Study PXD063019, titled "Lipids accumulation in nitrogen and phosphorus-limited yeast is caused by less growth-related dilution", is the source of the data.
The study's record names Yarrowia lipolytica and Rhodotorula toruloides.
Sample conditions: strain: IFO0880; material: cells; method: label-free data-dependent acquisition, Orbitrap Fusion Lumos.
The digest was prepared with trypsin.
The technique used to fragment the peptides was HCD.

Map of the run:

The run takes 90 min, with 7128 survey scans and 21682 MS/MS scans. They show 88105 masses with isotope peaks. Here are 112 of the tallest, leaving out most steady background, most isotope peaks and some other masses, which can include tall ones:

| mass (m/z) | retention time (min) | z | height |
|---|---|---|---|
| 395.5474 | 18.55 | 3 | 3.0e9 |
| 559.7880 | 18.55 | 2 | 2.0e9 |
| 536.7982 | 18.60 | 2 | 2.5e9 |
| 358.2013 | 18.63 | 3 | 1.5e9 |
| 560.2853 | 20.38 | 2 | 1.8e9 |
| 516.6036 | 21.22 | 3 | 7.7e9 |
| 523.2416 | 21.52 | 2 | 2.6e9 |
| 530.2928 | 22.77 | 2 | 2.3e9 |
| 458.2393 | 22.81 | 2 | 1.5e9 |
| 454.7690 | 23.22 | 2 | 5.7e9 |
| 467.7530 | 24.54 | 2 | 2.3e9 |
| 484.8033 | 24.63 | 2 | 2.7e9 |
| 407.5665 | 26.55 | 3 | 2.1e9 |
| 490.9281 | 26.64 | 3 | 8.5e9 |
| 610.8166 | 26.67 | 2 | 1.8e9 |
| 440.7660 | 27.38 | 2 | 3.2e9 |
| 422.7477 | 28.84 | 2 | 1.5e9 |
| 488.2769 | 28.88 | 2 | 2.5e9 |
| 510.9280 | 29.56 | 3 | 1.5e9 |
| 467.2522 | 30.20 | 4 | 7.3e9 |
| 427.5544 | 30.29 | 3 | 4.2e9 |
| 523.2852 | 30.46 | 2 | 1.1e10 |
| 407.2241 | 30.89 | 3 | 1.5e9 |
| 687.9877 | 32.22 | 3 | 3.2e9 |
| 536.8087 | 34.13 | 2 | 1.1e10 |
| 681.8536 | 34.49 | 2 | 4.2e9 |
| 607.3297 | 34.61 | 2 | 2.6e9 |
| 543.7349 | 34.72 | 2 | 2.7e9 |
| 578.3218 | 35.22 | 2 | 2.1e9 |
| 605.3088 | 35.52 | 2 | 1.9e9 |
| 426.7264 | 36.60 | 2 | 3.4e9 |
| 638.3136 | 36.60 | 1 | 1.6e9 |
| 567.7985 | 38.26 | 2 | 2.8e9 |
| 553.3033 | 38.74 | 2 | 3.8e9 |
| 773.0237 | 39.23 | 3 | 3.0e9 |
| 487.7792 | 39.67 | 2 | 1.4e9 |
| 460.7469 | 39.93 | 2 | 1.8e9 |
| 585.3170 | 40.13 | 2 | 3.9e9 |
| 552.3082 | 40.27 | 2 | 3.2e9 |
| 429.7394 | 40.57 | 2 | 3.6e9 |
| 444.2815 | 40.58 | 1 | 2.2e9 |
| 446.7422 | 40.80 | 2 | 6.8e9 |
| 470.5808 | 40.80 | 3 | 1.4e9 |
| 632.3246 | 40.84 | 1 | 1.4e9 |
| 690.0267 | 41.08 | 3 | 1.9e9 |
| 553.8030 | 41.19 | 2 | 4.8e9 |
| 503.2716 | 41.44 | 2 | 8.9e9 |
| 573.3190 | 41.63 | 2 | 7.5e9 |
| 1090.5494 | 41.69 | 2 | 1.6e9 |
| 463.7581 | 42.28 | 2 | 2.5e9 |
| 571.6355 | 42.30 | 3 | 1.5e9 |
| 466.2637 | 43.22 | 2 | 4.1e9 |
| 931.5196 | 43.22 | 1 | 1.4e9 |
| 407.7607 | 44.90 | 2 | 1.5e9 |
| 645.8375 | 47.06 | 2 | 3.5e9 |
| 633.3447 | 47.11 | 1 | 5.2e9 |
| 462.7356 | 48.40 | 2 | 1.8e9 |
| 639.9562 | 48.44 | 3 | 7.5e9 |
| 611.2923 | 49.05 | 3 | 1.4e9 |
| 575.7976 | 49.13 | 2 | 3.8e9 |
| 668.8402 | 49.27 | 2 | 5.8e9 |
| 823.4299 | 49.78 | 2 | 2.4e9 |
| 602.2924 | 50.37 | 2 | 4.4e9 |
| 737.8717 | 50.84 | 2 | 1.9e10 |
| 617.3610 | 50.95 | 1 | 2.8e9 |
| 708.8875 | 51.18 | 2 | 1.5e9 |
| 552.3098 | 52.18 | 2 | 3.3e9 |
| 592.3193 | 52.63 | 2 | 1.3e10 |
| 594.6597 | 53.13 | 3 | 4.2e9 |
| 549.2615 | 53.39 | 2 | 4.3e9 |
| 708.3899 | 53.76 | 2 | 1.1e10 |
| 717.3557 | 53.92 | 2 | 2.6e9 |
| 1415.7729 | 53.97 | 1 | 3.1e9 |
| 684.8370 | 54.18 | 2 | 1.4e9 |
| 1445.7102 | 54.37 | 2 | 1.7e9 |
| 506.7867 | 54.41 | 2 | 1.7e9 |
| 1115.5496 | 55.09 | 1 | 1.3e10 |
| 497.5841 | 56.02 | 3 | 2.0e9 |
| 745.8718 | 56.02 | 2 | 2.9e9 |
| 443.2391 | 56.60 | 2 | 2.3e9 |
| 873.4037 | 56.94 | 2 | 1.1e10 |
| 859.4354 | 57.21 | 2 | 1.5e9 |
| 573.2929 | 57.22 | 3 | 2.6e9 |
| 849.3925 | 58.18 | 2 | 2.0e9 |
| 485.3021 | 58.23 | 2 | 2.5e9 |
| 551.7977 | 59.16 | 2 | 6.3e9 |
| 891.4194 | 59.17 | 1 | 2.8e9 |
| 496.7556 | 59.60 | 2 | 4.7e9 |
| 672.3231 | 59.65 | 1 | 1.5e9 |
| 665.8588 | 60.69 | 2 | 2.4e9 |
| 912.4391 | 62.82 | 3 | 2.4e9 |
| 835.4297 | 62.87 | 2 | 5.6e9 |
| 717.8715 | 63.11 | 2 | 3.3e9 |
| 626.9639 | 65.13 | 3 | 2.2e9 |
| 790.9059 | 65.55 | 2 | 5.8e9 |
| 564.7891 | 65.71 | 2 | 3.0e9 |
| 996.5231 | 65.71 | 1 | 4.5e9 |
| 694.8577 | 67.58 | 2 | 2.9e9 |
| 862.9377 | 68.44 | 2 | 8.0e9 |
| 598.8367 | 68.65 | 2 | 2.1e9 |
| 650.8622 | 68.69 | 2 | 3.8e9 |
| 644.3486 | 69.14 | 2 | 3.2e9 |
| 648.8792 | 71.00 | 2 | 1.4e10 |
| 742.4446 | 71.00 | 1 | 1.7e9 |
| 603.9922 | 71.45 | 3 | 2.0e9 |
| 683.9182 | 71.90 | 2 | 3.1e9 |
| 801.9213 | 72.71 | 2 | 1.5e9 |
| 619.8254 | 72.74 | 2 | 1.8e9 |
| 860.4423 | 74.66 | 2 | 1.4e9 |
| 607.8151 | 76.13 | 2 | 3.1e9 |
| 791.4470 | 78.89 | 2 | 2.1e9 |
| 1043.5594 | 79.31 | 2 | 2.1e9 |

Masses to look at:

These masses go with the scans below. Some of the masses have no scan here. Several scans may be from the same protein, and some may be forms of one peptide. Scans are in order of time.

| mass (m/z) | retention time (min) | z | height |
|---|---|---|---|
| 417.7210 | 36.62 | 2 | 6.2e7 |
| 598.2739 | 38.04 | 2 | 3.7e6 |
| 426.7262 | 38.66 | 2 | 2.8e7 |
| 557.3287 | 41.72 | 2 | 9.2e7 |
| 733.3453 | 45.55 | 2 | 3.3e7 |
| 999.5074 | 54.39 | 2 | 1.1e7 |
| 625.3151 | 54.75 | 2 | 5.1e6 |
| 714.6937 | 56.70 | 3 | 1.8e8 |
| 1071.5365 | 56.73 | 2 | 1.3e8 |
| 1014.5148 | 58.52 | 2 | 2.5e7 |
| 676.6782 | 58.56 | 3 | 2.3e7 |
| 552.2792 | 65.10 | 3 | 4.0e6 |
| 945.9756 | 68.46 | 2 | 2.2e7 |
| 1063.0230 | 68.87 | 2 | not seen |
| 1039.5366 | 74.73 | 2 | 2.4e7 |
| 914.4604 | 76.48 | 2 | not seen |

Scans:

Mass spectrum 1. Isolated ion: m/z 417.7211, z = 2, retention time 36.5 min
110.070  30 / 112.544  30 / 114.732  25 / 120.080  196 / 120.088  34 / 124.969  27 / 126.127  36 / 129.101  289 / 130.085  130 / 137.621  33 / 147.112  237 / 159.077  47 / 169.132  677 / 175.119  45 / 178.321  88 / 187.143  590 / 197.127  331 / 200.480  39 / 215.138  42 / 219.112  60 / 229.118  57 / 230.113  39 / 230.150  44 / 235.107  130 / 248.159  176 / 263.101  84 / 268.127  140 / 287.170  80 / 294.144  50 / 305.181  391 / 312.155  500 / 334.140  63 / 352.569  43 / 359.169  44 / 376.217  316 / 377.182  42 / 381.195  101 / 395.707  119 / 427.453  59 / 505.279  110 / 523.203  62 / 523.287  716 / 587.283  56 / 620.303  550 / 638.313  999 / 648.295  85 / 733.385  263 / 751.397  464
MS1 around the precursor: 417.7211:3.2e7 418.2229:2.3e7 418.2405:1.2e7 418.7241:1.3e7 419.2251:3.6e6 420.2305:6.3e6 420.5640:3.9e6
Assignment: T(-18.01)LDFAGTK
Confidence in the match: tentative
Could also be: TLD(-18.01)FAGTK (speculative)
Positional isomers that this scan does not fully resolve.
From: Ketol-acid reductoisomerase, mitochondrial (FGENESH: predicted gene_1.723, A0A0K3C8D1)
Assigned peaks (first sequence): 120.080 [imm F], 129.101 [y1-H2O], 130.085 [y1-NH3], 147.112 [y1], 159.077 [internal-GT], 169.132 [a2], 197.127 [b2], 219.112 [internal-FA], 229.118 [internal-LD], 230.113 [internal-AGT], 230.150 [y2-H2O], 235.107 [internal-DF-CO], 248.159 [y2], 263.101 [internal-DF], 287.170 [y3-H2O], 294.144 [b3-H2O], 305.181 [y3], 312.155 [b3], 334.140 [internal-DFA], 376.217 [y4], 377.182 [internal-FAGT], 505.279 [y5-H2O], 523.287 [y5], 587.283 [b6], 620.303 [y6-H2O], 638.313 [y6], 733.385 [y7-H2O], 751.397 [y7]

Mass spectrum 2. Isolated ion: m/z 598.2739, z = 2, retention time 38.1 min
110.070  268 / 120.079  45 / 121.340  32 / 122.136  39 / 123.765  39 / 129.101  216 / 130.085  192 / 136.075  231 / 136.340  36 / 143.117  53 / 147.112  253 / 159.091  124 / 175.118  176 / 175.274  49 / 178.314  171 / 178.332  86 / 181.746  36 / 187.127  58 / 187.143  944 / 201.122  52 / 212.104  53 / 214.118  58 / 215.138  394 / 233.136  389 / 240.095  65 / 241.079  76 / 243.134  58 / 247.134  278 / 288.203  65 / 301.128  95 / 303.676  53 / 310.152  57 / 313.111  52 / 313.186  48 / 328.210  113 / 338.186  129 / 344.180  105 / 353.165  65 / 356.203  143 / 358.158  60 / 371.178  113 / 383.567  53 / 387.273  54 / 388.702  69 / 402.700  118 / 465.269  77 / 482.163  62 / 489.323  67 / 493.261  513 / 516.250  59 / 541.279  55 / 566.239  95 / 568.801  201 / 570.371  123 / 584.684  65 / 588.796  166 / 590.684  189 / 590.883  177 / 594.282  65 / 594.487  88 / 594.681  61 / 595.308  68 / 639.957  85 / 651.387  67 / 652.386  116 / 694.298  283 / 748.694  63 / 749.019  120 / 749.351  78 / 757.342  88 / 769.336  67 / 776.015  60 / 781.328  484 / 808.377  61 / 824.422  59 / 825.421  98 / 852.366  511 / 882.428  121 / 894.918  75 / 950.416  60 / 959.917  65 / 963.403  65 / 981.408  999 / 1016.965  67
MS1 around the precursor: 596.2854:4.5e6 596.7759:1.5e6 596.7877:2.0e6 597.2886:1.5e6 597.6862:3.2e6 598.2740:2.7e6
Assignment: TLEASGAC(+125.05)YR
Confidence in the match: firm
Could also be: nothing close
From: Proteophosphoglycan ppg4 (FGENESH: predicted gene_14.247, A0A0K3CUC3)
Assigned peaks: 136.075 [imm Y], 175.118 [y1], 187.143 [a2], 215.138 [b2], 338.186 [y2], 344.180 [b3], 566.239 [y3], 694.298 [y5], 781.328 [y6], 852.366 [y7], 963.403 [y8-H2O], 981.408 [y8]

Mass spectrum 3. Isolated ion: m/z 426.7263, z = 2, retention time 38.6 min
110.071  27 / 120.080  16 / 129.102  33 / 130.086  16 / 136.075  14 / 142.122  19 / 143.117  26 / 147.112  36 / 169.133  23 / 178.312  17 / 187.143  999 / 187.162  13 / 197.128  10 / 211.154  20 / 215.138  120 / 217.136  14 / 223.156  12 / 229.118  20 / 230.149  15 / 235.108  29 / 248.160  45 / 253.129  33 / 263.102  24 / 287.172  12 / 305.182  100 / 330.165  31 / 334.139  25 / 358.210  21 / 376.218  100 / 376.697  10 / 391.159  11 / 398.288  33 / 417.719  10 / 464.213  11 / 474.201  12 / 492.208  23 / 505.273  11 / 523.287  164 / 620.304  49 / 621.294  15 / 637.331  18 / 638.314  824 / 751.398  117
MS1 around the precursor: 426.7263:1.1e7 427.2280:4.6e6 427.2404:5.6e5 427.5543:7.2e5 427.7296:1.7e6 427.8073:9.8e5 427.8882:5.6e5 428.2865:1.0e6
Assignment: TLDFAGTK
Confidence in the match: firm
Could also be: nothing close
From: Ketol-acid reductoisomerase, mitochondrial (FGENESH: predicted gene_1.723, A0A0K3C8D1)
Assigned peaks: 120.080 [imm F], 129.102 [y1-H2O], 130.086 [y1-NH3], 147.112 [y1], 187.143 [a2], 197.128 [b2-H2O], 215.138 [b2], 229.118 [internal-LD], 230.149 [y2-H2O], 235.108 [internal-DF-CO], 248.160 [y2], 263.102 [internal-DF], 287.172 [y3-H2O], 305.182 [y3], 330.165 [b3], 334.139 [internal-DFA], 358.210 [y4-H2O], 376.218 [y4], 391.159 [internal-DFAG], 417.719 [precursor-H2O^2], 505.273 [y5-H2O], 523.287 [y5], 620.304 [y6-H2O], 638.314 [y6], 751.398 [y7]

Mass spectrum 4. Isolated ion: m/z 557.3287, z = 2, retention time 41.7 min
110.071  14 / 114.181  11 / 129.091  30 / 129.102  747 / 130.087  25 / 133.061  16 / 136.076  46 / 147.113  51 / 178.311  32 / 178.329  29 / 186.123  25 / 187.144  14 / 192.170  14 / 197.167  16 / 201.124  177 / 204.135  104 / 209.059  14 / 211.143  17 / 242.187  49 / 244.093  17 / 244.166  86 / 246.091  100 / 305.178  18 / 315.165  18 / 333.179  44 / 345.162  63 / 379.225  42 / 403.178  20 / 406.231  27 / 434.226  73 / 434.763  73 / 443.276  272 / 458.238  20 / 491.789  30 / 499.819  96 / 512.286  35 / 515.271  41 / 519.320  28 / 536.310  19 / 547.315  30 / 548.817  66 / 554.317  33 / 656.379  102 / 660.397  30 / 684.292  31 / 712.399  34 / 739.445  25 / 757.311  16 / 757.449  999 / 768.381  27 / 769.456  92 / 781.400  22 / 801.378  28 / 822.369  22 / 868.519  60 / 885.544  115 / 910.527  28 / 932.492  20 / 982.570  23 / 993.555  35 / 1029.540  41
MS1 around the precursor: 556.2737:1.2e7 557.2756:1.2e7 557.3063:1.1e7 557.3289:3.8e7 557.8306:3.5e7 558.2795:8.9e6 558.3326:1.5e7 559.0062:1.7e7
Assignment: DIKPLITEGK
Confidence in the match: firm
Could also be: nothing close
From: Ketol-acid reductoisomerase, mitochondrial (FGENESH: predicted gene_1.723, A0A0K3C8D1)
Assigned peaks: 129.102 [y1-H2O], 130.087 [y1-NH3], 147.113 [y1], 186.123 [y2-H2O], 201.124 [a2], 204.135 [y2], 211.143 [internal-PL], 242.187 [internal-IK], 315.165 [y3-H2O], 333.179 [y3], 379.225 [y7^2], 434.226 [y4], 434.763 [y8-NH3^2], 443.276 [y8^2], 499.819 [y9^2], 547.315 [y5], 548.817 [precursor-NH3^2], 554.317 [internal-PLITE], 660.397 [y6], 739.445 [y7-H2O], 757.449 [y7], 868.519 [y8-NH3], 885.544 [y8], 910.527 [b8]
Probable co-eluting peptide: MNVLHITGTK, 2+, precursor 557.31. Ions: 246.091 [b2], 345.162 [b3], 406.231 [y4], 656.379 [y6], 769.456 [y7], 982.570 [y9]

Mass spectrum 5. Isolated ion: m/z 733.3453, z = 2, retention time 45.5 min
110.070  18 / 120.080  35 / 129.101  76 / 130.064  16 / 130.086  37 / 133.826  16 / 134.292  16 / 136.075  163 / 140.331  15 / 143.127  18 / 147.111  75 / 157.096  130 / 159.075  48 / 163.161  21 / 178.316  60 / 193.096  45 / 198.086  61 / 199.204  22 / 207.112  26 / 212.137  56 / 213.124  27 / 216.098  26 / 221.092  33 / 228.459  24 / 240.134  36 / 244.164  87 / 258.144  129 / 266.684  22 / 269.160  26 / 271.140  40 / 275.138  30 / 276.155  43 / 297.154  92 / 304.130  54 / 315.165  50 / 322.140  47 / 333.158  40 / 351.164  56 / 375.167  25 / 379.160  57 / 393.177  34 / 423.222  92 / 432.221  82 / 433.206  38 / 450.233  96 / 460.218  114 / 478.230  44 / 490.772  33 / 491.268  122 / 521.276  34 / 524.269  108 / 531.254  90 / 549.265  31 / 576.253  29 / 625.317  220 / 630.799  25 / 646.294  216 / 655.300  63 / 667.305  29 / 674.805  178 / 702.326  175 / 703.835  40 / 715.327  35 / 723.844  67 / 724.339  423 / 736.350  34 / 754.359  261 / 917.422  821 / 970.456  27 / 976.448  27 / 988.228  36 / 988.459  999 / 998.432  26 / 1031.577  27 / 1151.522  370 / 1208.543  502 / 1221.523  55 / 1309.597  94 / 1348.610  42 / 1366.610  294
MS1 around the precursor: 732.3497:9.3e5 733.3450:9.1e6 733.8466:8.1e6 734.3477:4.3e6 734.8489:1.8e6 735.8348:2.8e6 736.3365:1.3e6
Assignment: VGTGYAYETTFEK
Confidence in the match: firm
Could also be: nothing close
From: Ketol-acid reductoisomerase, mitochondrial (FGENESH: predicted gene_1.723, A0A0K3C8D1)
Assigned peaks: 120.080 [imm F], 129.101 [a2], 130.086 [y1-NH3], 136.075 [imm Y], 147.111 [y1], 157.096 [b2], 159.075 [internal-GT], 193.096 [internal-GY-CO], 198.086 [internal-GTG-H2O], 216.098 [internal-GTG], 221.092 [internal-GY], 240.134 [b3-H2O], 258.144 [b3], 276.155 [y2], 297.154 [b4-H2O], 304.130 [internal-TGY-H2O], 315.165 [b4], 322.140 [internal-TGY], 379.160 [internal-GTGY], 393.177 [internal-TGYA], 423.222 [y3], 450.233 [a5], 460.218 [b5-H2O], 478.230 [b5], 524.269 [y4], 531.254 [b6-H2O], 549.265 [b6], 625.317 [y5], 646.294 [y11-H2O^2], 655.300 [y11^2], 674.805 [y12-H2O^2], 724.339 [precursor-H2O^2], 736.350 [y6-H2O], 754.359 [y6], 917.422 [y7], 970.456 [y8-H2O], 988.459 [y8], 1151.522 [y9], 1208.543 [y10], 1309.597 [y11], 1348.610 [y12-H2O], 1366.610 [y12]

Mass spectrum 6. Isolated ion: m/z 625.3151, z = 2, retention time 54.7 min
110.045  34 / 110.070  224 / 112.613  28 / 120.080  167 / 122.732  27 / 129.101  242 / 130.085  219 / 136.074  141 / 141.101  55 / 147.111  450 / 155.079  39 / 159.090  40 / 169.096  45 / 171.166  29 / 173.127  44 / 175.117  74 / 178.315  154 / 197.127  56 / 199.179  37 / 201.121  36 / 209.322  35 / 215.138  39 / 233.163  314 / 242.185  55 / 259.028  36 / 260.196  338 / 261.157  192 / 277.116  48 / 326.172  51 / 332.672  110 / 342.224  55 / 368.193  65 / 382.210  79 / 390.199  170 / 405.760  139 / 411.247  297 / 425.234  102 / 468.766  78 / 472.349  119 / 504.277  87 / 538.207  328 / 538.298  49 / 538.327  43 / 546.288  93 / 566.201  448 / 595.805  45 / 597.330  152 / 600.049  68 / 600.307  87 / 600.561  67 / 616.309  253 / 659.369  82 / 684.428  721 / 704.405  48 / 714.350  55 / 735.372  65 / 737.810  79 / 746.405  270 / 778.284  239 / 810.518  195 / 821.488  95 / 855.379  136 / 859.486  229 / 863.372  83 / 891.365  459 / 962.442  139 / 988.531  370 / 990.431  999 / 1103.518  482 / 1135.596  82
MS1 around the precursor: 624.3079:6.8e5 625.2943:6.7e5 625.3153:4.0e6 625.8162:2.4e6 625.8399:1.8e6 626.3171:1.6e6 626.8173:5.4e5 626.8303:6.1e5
Assignment: (-17.03)-QMADHPDLVIK
Confidence in the match: firm
Could also be: nothing close
From: RHTO0S28e00452g1_1 (RHTO0S_28e00452g, A0A061BNK2)
Assigned peaks: 110.070 [imm H], 129.101 [y1-H2O], 130.085 [y1-NH3], 147.111 [y1], 242.185 [y2-H2O], 260.196 [y2], 326.172 [internal-PDL], 411.247 [y7^2], 472.349 [y4], 504.277 [y9^2], 538.207 [a5], 566.201 [b5], 616.309 [precursor-H2O^2], 684.428 [y6], 778.284 [b7], 821.488 [y7], 863.372 [a8], 891.365 [b8], 962.442 [a9], 990.431 [b9], 1103.518 [b10]

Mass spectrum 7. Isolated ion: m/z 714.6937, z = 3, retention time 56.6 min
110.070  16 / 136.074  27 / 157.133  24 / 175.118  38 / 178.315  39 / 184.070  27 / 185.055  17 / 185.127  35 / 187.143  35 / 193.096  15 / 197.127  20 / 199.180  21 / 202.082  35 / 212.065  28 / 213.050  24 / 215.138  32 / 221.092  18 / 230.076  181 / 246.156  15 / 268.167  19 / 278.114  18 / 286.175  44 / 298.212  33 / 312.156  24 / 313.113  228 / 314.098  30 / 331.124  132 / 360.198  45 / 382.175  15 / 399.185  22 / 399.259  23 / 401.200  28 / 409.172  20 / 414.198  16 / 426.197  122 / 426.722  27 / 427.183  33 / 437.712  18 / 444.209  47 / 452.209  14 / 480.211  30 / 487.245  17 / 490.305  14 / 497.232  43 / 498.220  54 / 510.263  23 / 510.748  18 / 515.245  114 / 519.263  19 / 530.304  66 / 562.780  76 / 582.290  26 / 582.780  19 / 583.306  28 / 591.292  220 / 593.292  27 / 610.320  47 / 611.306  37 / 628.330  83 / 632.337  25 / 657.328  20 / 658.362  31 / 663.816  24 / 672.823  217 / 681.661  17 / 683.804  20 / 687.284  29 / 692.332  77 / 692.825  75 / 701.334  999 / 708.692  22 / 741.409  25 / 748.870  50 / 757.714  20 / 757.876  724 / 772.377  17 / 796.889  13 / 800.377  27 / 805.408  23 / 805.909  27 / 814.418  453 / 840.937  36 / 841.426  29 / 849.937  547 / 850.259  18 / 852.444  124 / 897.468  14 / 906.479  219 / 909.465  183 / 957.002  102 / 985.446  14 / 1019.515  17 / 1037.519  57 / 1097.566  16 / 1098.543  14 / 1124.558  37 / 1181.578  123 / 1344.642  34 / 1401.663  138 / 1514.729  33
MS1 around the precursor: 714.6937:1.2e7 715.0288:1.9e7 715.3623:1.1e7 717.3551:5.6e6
Assignment: NDTLALIGYGSQGHGQGLNAR
Confidence in the match: firm
Could also be: nothing close
From: Ketol-acid reductoisomerase, mitochondrial (FGENESH: predicted gene_1.723, A0A0K3C8D1)
Assigned peaks: 110.070 [imm H], 136.074 [imm Y], 157.133 [internal-LA-CO], 175.118 [y1], 185.127 [internal-LA], 187.143 [internal-TL-CO], 193.096 [internal-GY-CO], 197.127 [internal-TL-H2O], 202.082 [a2], 212.065 [b2-H2O], 213.050 [b2-NH3], 215.138 [internal-TL], 221.092 [internal-GY], 230.076 [b2], 246.156 [y2], 268.167 [internal-TLA-H2O], 278.114 [internal-GYG], 286.175 [internal-TLA], 298.212 [internal-LAL], 313.113 [b3-H2O], 314.098 [b3-NH3], 331.124 [b3], 360.198 [y3], 399.259 [internal-TLAL], 401.200 [internal-DTLA], 426.197 [b4-H2O], 426.722 [y8^2], 427.183 [b4-NH3], 444.209 [b4], 497.232 [b5-H2O], 498.220 [b5-NH3], 510.748 [y10-NH3^2], 515.245 [b5], 519.263 [y10^2], 530.304 [y5], 562.780 [y11^2], 582.290 [y12-H2O^2], 582.780 [y12-NH3^2], 591.292 [y12^2], 610.320 [b6-H2O], 611.306 [b6-NH3], 628.330 [b6], 658.362 [y6], 663.816 [y13-H2O^2], 672.823 [y13^2], 692.332 [y14-H2O^2], 692.825 [y14-NH3^2], 701.334 [y14^2], 708.692 [precursor-H2O^3], 741.409 [b7], 748.870 [y15-H2O^2], 757.876 [y15^2], 805.408 [y16-H2O^2], 805.909 [y16-NH3^2], 814.418 [y16^2], 840.937 [y17-H2O^2], 841.426 [y17-NH3^2], 849.937 [y17^2], 852.444 [y8], 897.468 [y18-H2O^2], 906.479 [y18^2], 909.465 [y9], 957.002 [y19^2], 1037.519 [y10], 1124.558 [y11], 1181.578 [y12], 1344.642 [y13], 1401.663 [y14]

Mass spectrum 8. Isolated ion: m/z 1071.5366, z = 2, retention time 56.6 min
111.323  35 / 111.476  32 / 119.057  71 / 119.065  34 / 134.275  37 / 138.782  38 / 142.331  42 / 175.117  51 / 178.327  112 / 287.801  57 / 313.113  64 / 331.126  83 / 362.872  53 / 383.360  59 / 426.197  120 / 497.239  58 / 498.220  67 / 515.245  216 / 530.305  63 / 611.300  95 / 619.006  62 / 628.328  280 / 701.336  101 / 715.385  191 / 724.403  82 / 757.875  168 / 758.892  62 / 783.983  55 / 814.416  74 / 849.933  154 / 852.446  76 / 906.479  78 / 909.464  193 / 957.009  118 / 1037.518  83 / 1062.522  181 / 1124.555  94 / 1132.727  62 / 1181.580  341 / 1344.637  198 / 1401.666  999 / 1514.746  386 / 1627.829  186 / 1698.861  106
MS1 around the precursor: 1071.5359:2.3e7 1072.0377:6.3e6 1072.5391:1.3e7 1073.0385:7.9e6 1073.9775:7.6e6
The same neutral mass as scan 7, at another charge and at about the same time. Recurring here: that scan's y13, y14, y14^2, y15^2, y16^2, y17^2, y18^2 and y19^2.
Assignment: NDTLALIGYGSQGHGQGLNAR
Confidence in the match: firm
Could also be: nothing close
From: Ketol-acid reductoisomerase, mitochondrial (FGENESH: predicted gene_1.723, A0A0K3C8D1)
Assigned peaks: 175.117 [y1], 313.113 [b3-H2O], 331.126 [b3], 426.197 [b4-H2O], 497.239 [b5-H2O], 498.220 [b5-NH3], 515.245 [b5], 530.305 [y5], 611.300 [b6-NH3], 628.328 [b6], 701.336 [y14^2], 715.385 [y7], 757.875 [y15^2], 814.416 [y16^2], 849.933 [y17^2], 852.446 [y8], 906.479 [y18^2], 909.464 [y9], 957.009 [y19^2], 1037.518 [y10], 1062.522 [precursor-H2O^2], 1124.555 [y11], 1181.580 [y12], 1344.637 [y13], 1401.666 [y14], 1514.746 [y15], 1627.829 [y16], 1698.861 [y17]

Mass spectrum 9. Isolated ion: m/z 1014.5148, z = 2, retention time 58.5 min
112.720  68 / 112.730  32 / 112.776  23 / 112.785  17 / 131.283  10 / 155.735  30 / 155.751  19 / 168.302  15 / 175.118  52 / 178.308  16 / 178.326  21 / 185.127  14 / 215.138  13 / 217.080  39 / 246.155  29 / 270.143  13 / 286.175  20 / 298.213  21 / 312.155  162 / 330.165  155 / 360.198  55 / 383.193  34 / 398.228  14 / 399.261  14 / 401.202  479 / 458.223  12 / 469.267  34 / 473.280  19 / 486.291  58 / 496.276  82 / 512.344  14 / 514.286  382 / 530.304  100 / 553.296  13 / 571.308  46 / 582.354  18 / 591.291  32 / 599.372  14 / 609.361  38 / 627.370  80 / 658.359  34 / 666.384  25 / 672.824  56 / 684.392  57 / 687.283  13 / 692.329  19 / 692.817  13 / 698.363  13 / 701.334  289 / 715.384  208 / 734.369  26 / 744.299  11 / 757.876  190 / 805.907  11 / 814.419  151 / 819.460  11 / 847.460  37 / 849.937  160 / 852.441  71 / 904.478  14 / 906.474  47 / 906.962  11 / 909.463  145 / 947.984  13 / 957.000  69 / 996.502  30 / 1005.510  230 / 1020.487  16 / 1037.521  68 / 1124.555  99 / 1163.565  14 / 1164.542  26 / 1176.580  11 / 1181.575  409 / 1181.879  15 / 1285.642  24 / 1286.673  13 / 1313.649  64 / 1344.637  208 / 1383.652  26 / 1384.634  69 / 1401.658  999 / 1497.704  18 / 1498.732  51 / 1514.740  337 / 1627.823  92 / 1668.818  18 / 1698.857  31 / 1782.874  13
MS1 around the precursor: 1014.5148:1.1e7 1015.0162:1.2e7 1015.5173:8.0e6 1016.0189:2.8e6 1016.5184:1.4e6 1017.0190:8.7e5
Compared with scan 8, this peptide measures about 114.04 Da lighter. The peaks in common include scan 8's y15, y15^2, y16, y16^2, y17, y17^2, y18^2 and y19^2. Shifted by that mass: that scan's b3 to 217.080 (b2 here), b5 to 401.202 (b4 here), b6 to 514.286 (b5 here).
Assignment: DTLALIGYGSQGHGQGLNAR
Confidence in the match: firm
Could also be: nothing close
From: Ketol-acid reductoisomerase, mitochondrial (FGENESH: predicted gene_1.723, A0A0K3C8D1)
Assigned peaks: 175.118 [y1], 185.127 [internal-LA], 215.138 [internal-TL], 217.080 [b2], 246.155 [y2], 286.175 [internal-TLA], 298.213 [internal-LAL], 312.155 [b3-H2O], 330.165 [b3], 360.198 [y3], 383.193 [b4-H2O], 399.261 [internal-TLAL], 401.202 [b4], 473.280 [y4], 486.291 [a5], 496.276 [b5-H2O], 514.286 [b5], 530.304 [y5], 591.291 [y12^2], 599.372 [a6], 609.361 [b6-H2O], 627.370 [b6], 658.359 [y6], 666.384 [b7-H2O], 672.824 [y13^2], 684.392 [b7], 692.329 [y14-H2O^2], 692.817 [y14-NH3^2], 698.363 [y7-NH3], 701.334 [y14^2], 715.384 [y7], 757.876 [y15^2], 805.907 [y16-NH3^2], 814.419 [y16^2], 819.460 [a8], 847.460 [b8], 849.937 [y17^2], 852.441 [y8], 904.478 [b9], 906.474 [y18^2], 909.463 [y9], 957.000 [y19^2], 1005.510 [precursor-H2O^2], 1020.487 [y10-NH3], 1037.521 [y10], 1124.555 [y11], 1163.565 [y12-H2O], 1164.542 [y12-NH3], 1176.580 [b12], 1181.575 [y12], 1285.642 [a13], 1313.649 [b13], 1344.637 [y13], 1383.652 [y14-H2O], 1384.634 [y14-NH3], 1401.658 [y14], 1497.704 [y15-NH3], 1498.732 [b15], 1514.740 [y15], 1627.823 [y16], 1668.818 [b17], 1698.857 [y17], 1782.874 [b18]

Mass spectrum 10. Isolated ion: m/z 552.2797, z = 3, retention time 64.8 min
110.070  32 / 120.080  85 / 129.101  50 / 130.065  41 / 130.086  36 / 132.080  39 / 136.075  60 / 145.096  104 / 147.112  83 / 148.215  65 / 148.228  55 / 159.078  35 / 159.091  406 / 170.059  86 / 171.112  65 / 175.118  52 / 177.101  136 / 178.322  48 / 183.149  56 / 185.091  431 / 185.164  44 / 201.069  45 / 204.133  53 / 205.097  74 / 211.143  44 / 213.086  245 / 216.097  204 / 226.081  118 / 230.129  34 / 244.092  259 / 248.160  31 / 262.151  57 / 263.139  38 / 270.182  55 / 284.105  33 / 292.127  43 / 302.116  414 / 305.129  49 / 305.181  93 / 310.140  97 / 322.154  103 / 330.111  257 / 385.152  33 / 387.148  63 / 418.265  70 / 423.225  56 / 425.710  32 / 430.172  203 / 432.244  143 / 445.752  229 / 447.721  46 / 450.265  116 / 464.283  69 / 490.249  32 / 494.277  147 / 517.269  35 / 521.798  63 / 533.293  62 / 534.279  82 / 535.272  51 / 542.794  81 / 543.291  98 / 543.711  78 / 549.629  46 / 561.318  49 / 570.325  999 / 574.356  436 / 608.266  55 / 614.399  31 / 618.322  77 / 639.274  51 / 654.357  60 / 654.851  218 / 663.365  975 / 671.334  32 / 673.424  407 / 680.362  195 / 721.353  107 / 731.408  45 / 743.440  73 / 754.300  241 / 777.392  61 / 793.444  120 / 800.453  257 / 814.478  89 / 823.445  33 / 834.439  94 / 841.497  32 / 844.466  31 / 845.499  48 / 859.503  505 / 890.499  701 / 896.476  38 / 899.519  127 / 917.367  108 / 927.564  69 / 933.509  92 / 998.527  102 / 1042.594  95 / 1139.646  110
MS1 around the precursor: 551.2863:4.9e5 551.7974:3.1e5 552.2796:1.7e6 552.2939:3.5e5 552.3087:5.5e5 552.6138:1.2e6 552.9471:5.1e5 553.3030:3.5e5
Assignment: TC(+125.05)WPDLAERPLTK
Confidence in the match: firm
Could also be: nothing close
From: RHTO0S28e00452g1_1 (RHTO0S_28e00452g, A0A061BNK2)
Assigned peaks: 129.101 [y1-H2O], 130.086 [y1-NH3], 147.112 [y1], 159.091 [imm W], 248.160 [y2], 302.116 [a2], 330.111 [b2], 464.283 [y8^2], 521.798 [y9^2], 561.318 [y10-H2O^2], 570.325 [y10^2], 614.399 [y5], 654.357 [y11-H2O^2], 654.851 [y11-NH3^2], 663.365 [y11^2], 743.440 [y6], 777.392 [y12^2], 814.478 [y7], 927.564 [y8], 1042.594 [y9], 1139.646 [y10]

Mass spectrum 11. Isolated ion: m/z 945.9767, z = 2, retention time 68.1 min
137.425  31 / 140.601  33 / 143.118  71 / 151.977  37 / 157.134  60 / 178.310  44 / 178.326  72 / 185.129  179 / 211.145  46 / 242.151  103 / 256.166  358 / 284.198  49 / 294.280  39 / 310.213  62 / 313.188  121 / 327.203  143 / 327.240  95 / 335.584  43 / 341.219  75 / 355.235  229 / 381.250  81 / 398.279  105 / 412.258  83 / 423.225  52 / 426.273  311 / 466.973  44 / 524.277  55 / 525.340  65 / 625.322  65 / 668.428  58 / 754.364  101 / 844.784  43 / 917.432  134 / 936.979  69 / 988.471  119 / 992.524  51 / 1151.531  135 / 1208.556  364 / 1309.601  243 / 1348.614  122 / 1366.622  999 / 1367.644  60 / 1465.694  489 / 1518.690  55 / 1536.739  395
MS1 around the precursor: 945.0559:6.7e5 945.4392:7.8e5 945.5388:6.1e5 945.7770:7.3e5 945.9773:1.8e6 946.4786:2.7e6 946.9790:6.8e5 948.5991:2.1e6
Relative to scan 5, this peptide measures about 425.26 Da heavier. Recurring here: scan 5's y5, y6, y7, y8, y9, y10, y11 and y12.
Assignment: ALAVAVGTGYAYETTFEK
Confidence in the match: firm
Could also be: nothing close
From: Ketol-acid reductoisomerase, mitochondrial (FGENESH: predicted gene_1.723, A0A0K3C8D1)
Assigned peaks: 157.134 [a2], 185.129 [b2], 242.151 [internal-AVA], 256.166 [b3], 284.198 [internal-LAV], 327.203 [internal-VAVG], 327.240 [a4], 341.219 [internal-AVAV], 355.235 [b4], 398.279 [a5], 423.225 [y3], 426.273 [b5], 524.277 [y4], 525.340 [b6], 625.322 [y5], 754.364 [y6], 917.432 [y7], 936.979 [precursor-H2O^2], 988.471 [y8], 1151.531 [y9], 1208.556 [y10], 1309.601 [y11], 1348.614 [y12-H2O], 1366.622 [y12], 1465.694 [y13], 1536.739 [y14]

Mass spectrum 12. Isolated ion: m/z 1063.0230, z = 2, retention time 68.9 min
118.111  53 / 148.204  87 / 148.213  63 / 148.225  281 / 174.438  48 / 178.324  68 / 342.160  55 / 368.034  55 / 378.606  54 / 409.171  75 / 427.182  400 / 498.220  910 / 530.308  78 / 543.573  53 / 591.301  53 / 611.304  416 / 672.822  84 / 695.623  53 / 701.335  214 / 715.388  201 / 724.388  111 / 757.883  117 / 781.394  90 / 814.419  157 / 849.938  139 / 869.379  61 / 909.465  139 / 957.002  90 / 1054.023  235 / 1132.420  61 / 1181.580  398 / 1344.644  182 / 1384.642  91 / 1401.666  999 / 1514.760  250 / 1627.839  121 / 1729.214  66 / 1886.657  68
Compared with scan 8, this peptide measures about 17.03 Da lighter. Recurring here: that scan's y14, y14^2, y15, y15^2, y16, y16^2, y17^2 and y19^2. Moved by the same mass: that scan's b5 to 498.220, b6 to 611.304.
Assignment: N(-17.03)DTLALIGYGSQGHGQGLNAR
Confidence in the match: fair
Could also be: nothing close
From: Ketol-acid reductoisomerase, mitochondrial (FGENESH: predicted gene_1.723, A0A0K3C8D1), if the peptide is right
Assigned peaks: 409.171 [b4-H2O], 427.182 [b4], 498.220 [b5], 530.308 [y5], 611.304 [b6], 672.822 [y13^2], 701.335 [y14^2], 715.388 [y7], 724.388 [b7], 757.883 [y15^2], 814.419 [y16^2], 849.938 [y17^2], 909.465 [y9], 957.002 [y19^2], 1054.023 [precursor-H2O^2], 1181.580 [y12], 1344.644 [y13], 1384.642 [y14-NH3], 1401.666 [y14], 1514.760 [y15], 1627.839 [y16]

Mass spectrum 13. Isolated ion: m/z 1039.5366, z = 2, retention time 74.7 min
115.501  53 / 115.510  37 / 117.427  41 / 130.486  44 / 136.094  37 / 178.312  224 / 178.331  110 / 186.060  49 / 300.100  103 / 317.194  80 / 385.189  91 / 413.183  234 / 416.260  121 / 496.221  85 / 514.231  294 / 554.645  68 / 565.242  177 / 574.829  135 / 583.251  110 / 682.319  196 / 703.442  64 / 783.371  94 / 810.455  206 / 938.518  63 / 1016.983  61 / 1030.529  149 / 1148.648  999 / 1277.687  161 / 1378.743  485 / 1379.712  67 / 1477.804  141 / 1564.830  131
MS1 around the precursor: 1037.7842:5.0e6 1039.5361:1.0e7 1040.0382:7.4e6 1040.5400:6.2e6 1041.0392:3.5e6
Assignment: C(+125.05)AITSVTEPLQSAHVVAAR
Confidence in the match: firm
Could also be: nothing close
From: Proteophosphoglycan ppg4 (FGENESH: predicted gene_14.247, A0A0K3CUC3)
Assigned peaks: 300.100 [b2], 317.194 [y3], 385.189 [a3], 413.183 [b3], 416.260 [y4], 496.221 [b4-H2O], 514.231 [b4], 574.829 [y11^2], 583.251 [b5-H2O], 682.319 [b6-H2O], 783.371 [b7-H2O], 810.455 [y8], 938.518 [y9], 1030.529 [precursor-H2O^2], 1148.648 [y11], 1277.687 [y12], 1378.743 [y13], 1477.804 [y14], 1564.830 [y15]

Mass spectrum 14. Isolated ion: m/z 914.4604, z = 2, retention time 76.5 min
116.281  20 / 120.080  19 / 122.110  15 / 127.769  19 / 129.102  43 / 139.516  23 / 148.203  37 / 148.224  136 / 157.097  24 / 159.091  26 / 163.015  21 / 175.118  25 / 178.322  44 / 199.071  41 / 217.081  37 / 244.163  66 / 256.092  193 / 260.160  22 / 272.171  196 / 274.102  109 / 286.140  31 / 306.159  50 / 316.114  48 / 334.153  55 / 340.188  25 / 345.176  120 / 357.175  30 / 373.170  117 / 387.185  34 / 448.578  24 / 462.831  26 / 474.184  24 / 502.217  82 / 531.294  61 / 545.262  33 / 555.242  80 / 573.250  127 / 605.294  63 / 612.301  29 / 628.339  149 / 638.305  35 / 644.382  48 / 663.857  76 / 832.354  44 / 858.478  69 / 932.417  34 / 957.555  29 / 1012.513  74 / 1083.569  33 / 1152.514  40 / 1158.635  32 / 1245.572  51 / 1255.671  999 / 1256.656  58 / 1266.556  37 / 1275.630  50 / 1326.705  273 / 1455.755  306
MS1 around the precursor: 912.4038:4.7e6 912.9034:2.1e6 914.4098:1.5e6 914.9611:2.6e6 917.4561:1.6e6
Assignment: DTGVEAPSNVDVILCAPK
Confidence in the match: firm
Could also be: nothing close
From: Ketol-acid reductoisomerase, mitochondrial (FGENESH: predicted gene_1.723, A0A0K3C8D1)
Assigned peaks: 129.102 [y1-H2O], 157.097 [internal-GV], 199.071 [b2-H2O], 217.081 [b2], 244.163 [y2], 256.092 [b3-H2O], 274.102 [b3], 286.140 [internal-GVE], 345.176 [a4], 357.175 [internal-GVEA], 373.170 [b4], 387.185 [internal-TGVE], 502.217 [b5], 531.294 [y5], 555.242 [b6-H2O], 573.250 [b6], 612.301 [internal-PSNVDV], 628.339 [y12^2], 644.382 [y6], 663.857 [y13^2], 858.478 [y8], 957.555 [y9], 1158.635 [y11], 1255.671 [y12], 1326.705 [y13], 1455.755 [y14]

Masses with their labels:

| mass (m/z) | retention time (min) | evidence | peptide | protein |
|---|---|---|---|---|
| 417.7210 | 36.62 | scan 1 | T(-18.01)LDFAGTK (site uncertain) | Ketol-acid reductoisomerase, mitochondrial (A0A0K3C8D1) |
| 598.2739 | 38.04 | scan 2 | TLEASGAC(+125.05)YR | Proteophosphoglycan ppg4 (A0A0K3CUC3) |
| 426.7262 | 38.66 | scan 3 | TLDFAGTK | Ketol-acid reductoisomerase, mitochondrial (A0A0K3C8D1) |
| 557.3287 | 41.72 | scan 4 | DIKPLITEGK | Ketol-acid reductoisomerase, mitochondrial (A0A0K3C8D1) |
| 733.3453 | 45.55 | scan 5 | VGTGYAYETTFEK | Ketol-acid reductoisomerase, mitochondrial (A0A0K3C8D1) |
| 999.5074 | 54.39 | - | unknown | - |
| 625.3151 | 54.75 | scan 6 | (-17.03)-QMADHPDLVIK | RHTO0S28e00452g1_1 (A0A061BNK2) |
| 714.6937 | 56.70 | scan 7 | NDTLALIGYGSQGHGQGLNAR | Ketol-acid reductoisomerase, mitochondrial (A0A0K3C8D1) |
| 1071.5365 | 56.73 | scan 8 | NDTLALIGYGSQGHGQGLNAR | Ketol-acid reductoisomerase, mitochondrial (A0A0K3C8D1) |
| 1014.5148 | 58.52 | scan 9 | DTLALIGYGSQGHGQGLNAR | Ketol-acid reductoisomerase, mitochondrial (A0A0K3C8D1) |
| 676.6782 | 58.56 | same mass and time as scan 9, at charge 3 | DTLALIGYGSQGHGQGLNAR | Ketol-acid reductoisomerase, mitochondrial (A0A0K3C8D1) |
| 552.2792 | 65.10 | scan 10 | TC(+125.05)WPDLAERPLTK | RHTO0S28e00452g1_1 (A0A061BNK2) |
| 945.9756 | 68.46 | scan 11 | ALAVAVGTGYAYETTFEK | Ketol-acid reductoisomerase, mitochondrial (A0A0K3C8D1) |
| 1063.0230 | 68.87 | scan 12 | N(-17.03)DTLALIGYGSQGHGQGLNAR (uncertain) | Ketol-acid reductoisomerase, mitochondrial (A0A0K3C8D1), if the peptide is right |
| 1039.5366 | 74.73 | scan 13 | C(+125.05)AITSVTEPLQSAHVVAAR | Proteophosphoglycan ppg4 (A0A0K3CUC3) |
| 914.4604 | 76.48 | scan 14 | DTGVEAPSNVDVILCAPK | Ketol-acid reductoisomerase, mitochondrial (A0A0K3C8D1) |

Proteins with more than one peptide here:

- Scans 1, 3, 4, 5, 7, 8, 9, 11 and 14: 7 peptides of Ketol-acid reductoisomerase, mitochondrial (FGENESH: predicted gene_1.723, A0A0K3C8D1). These scans cover residues 46-53, 73-93, 152-161, 176-193 and 229-246 of its 393 residues. Scan 12 may belong here too.
- Scans 2 and 13: 2 peptides of Proteophosphoglycan ppg4 (FGENESH: predicted gene_14.247, A0A0K3CUC3). These scans cover residues 102-120 and 231-240 of its 533 residues.
- Scans 6 and 10: 2 peptides of RHTO0S28e00452g1_1 (RHTO0S_28e00452g, A0A061BNK2). These scans cover residues 400-412 and 757-767 of its 1037 residues.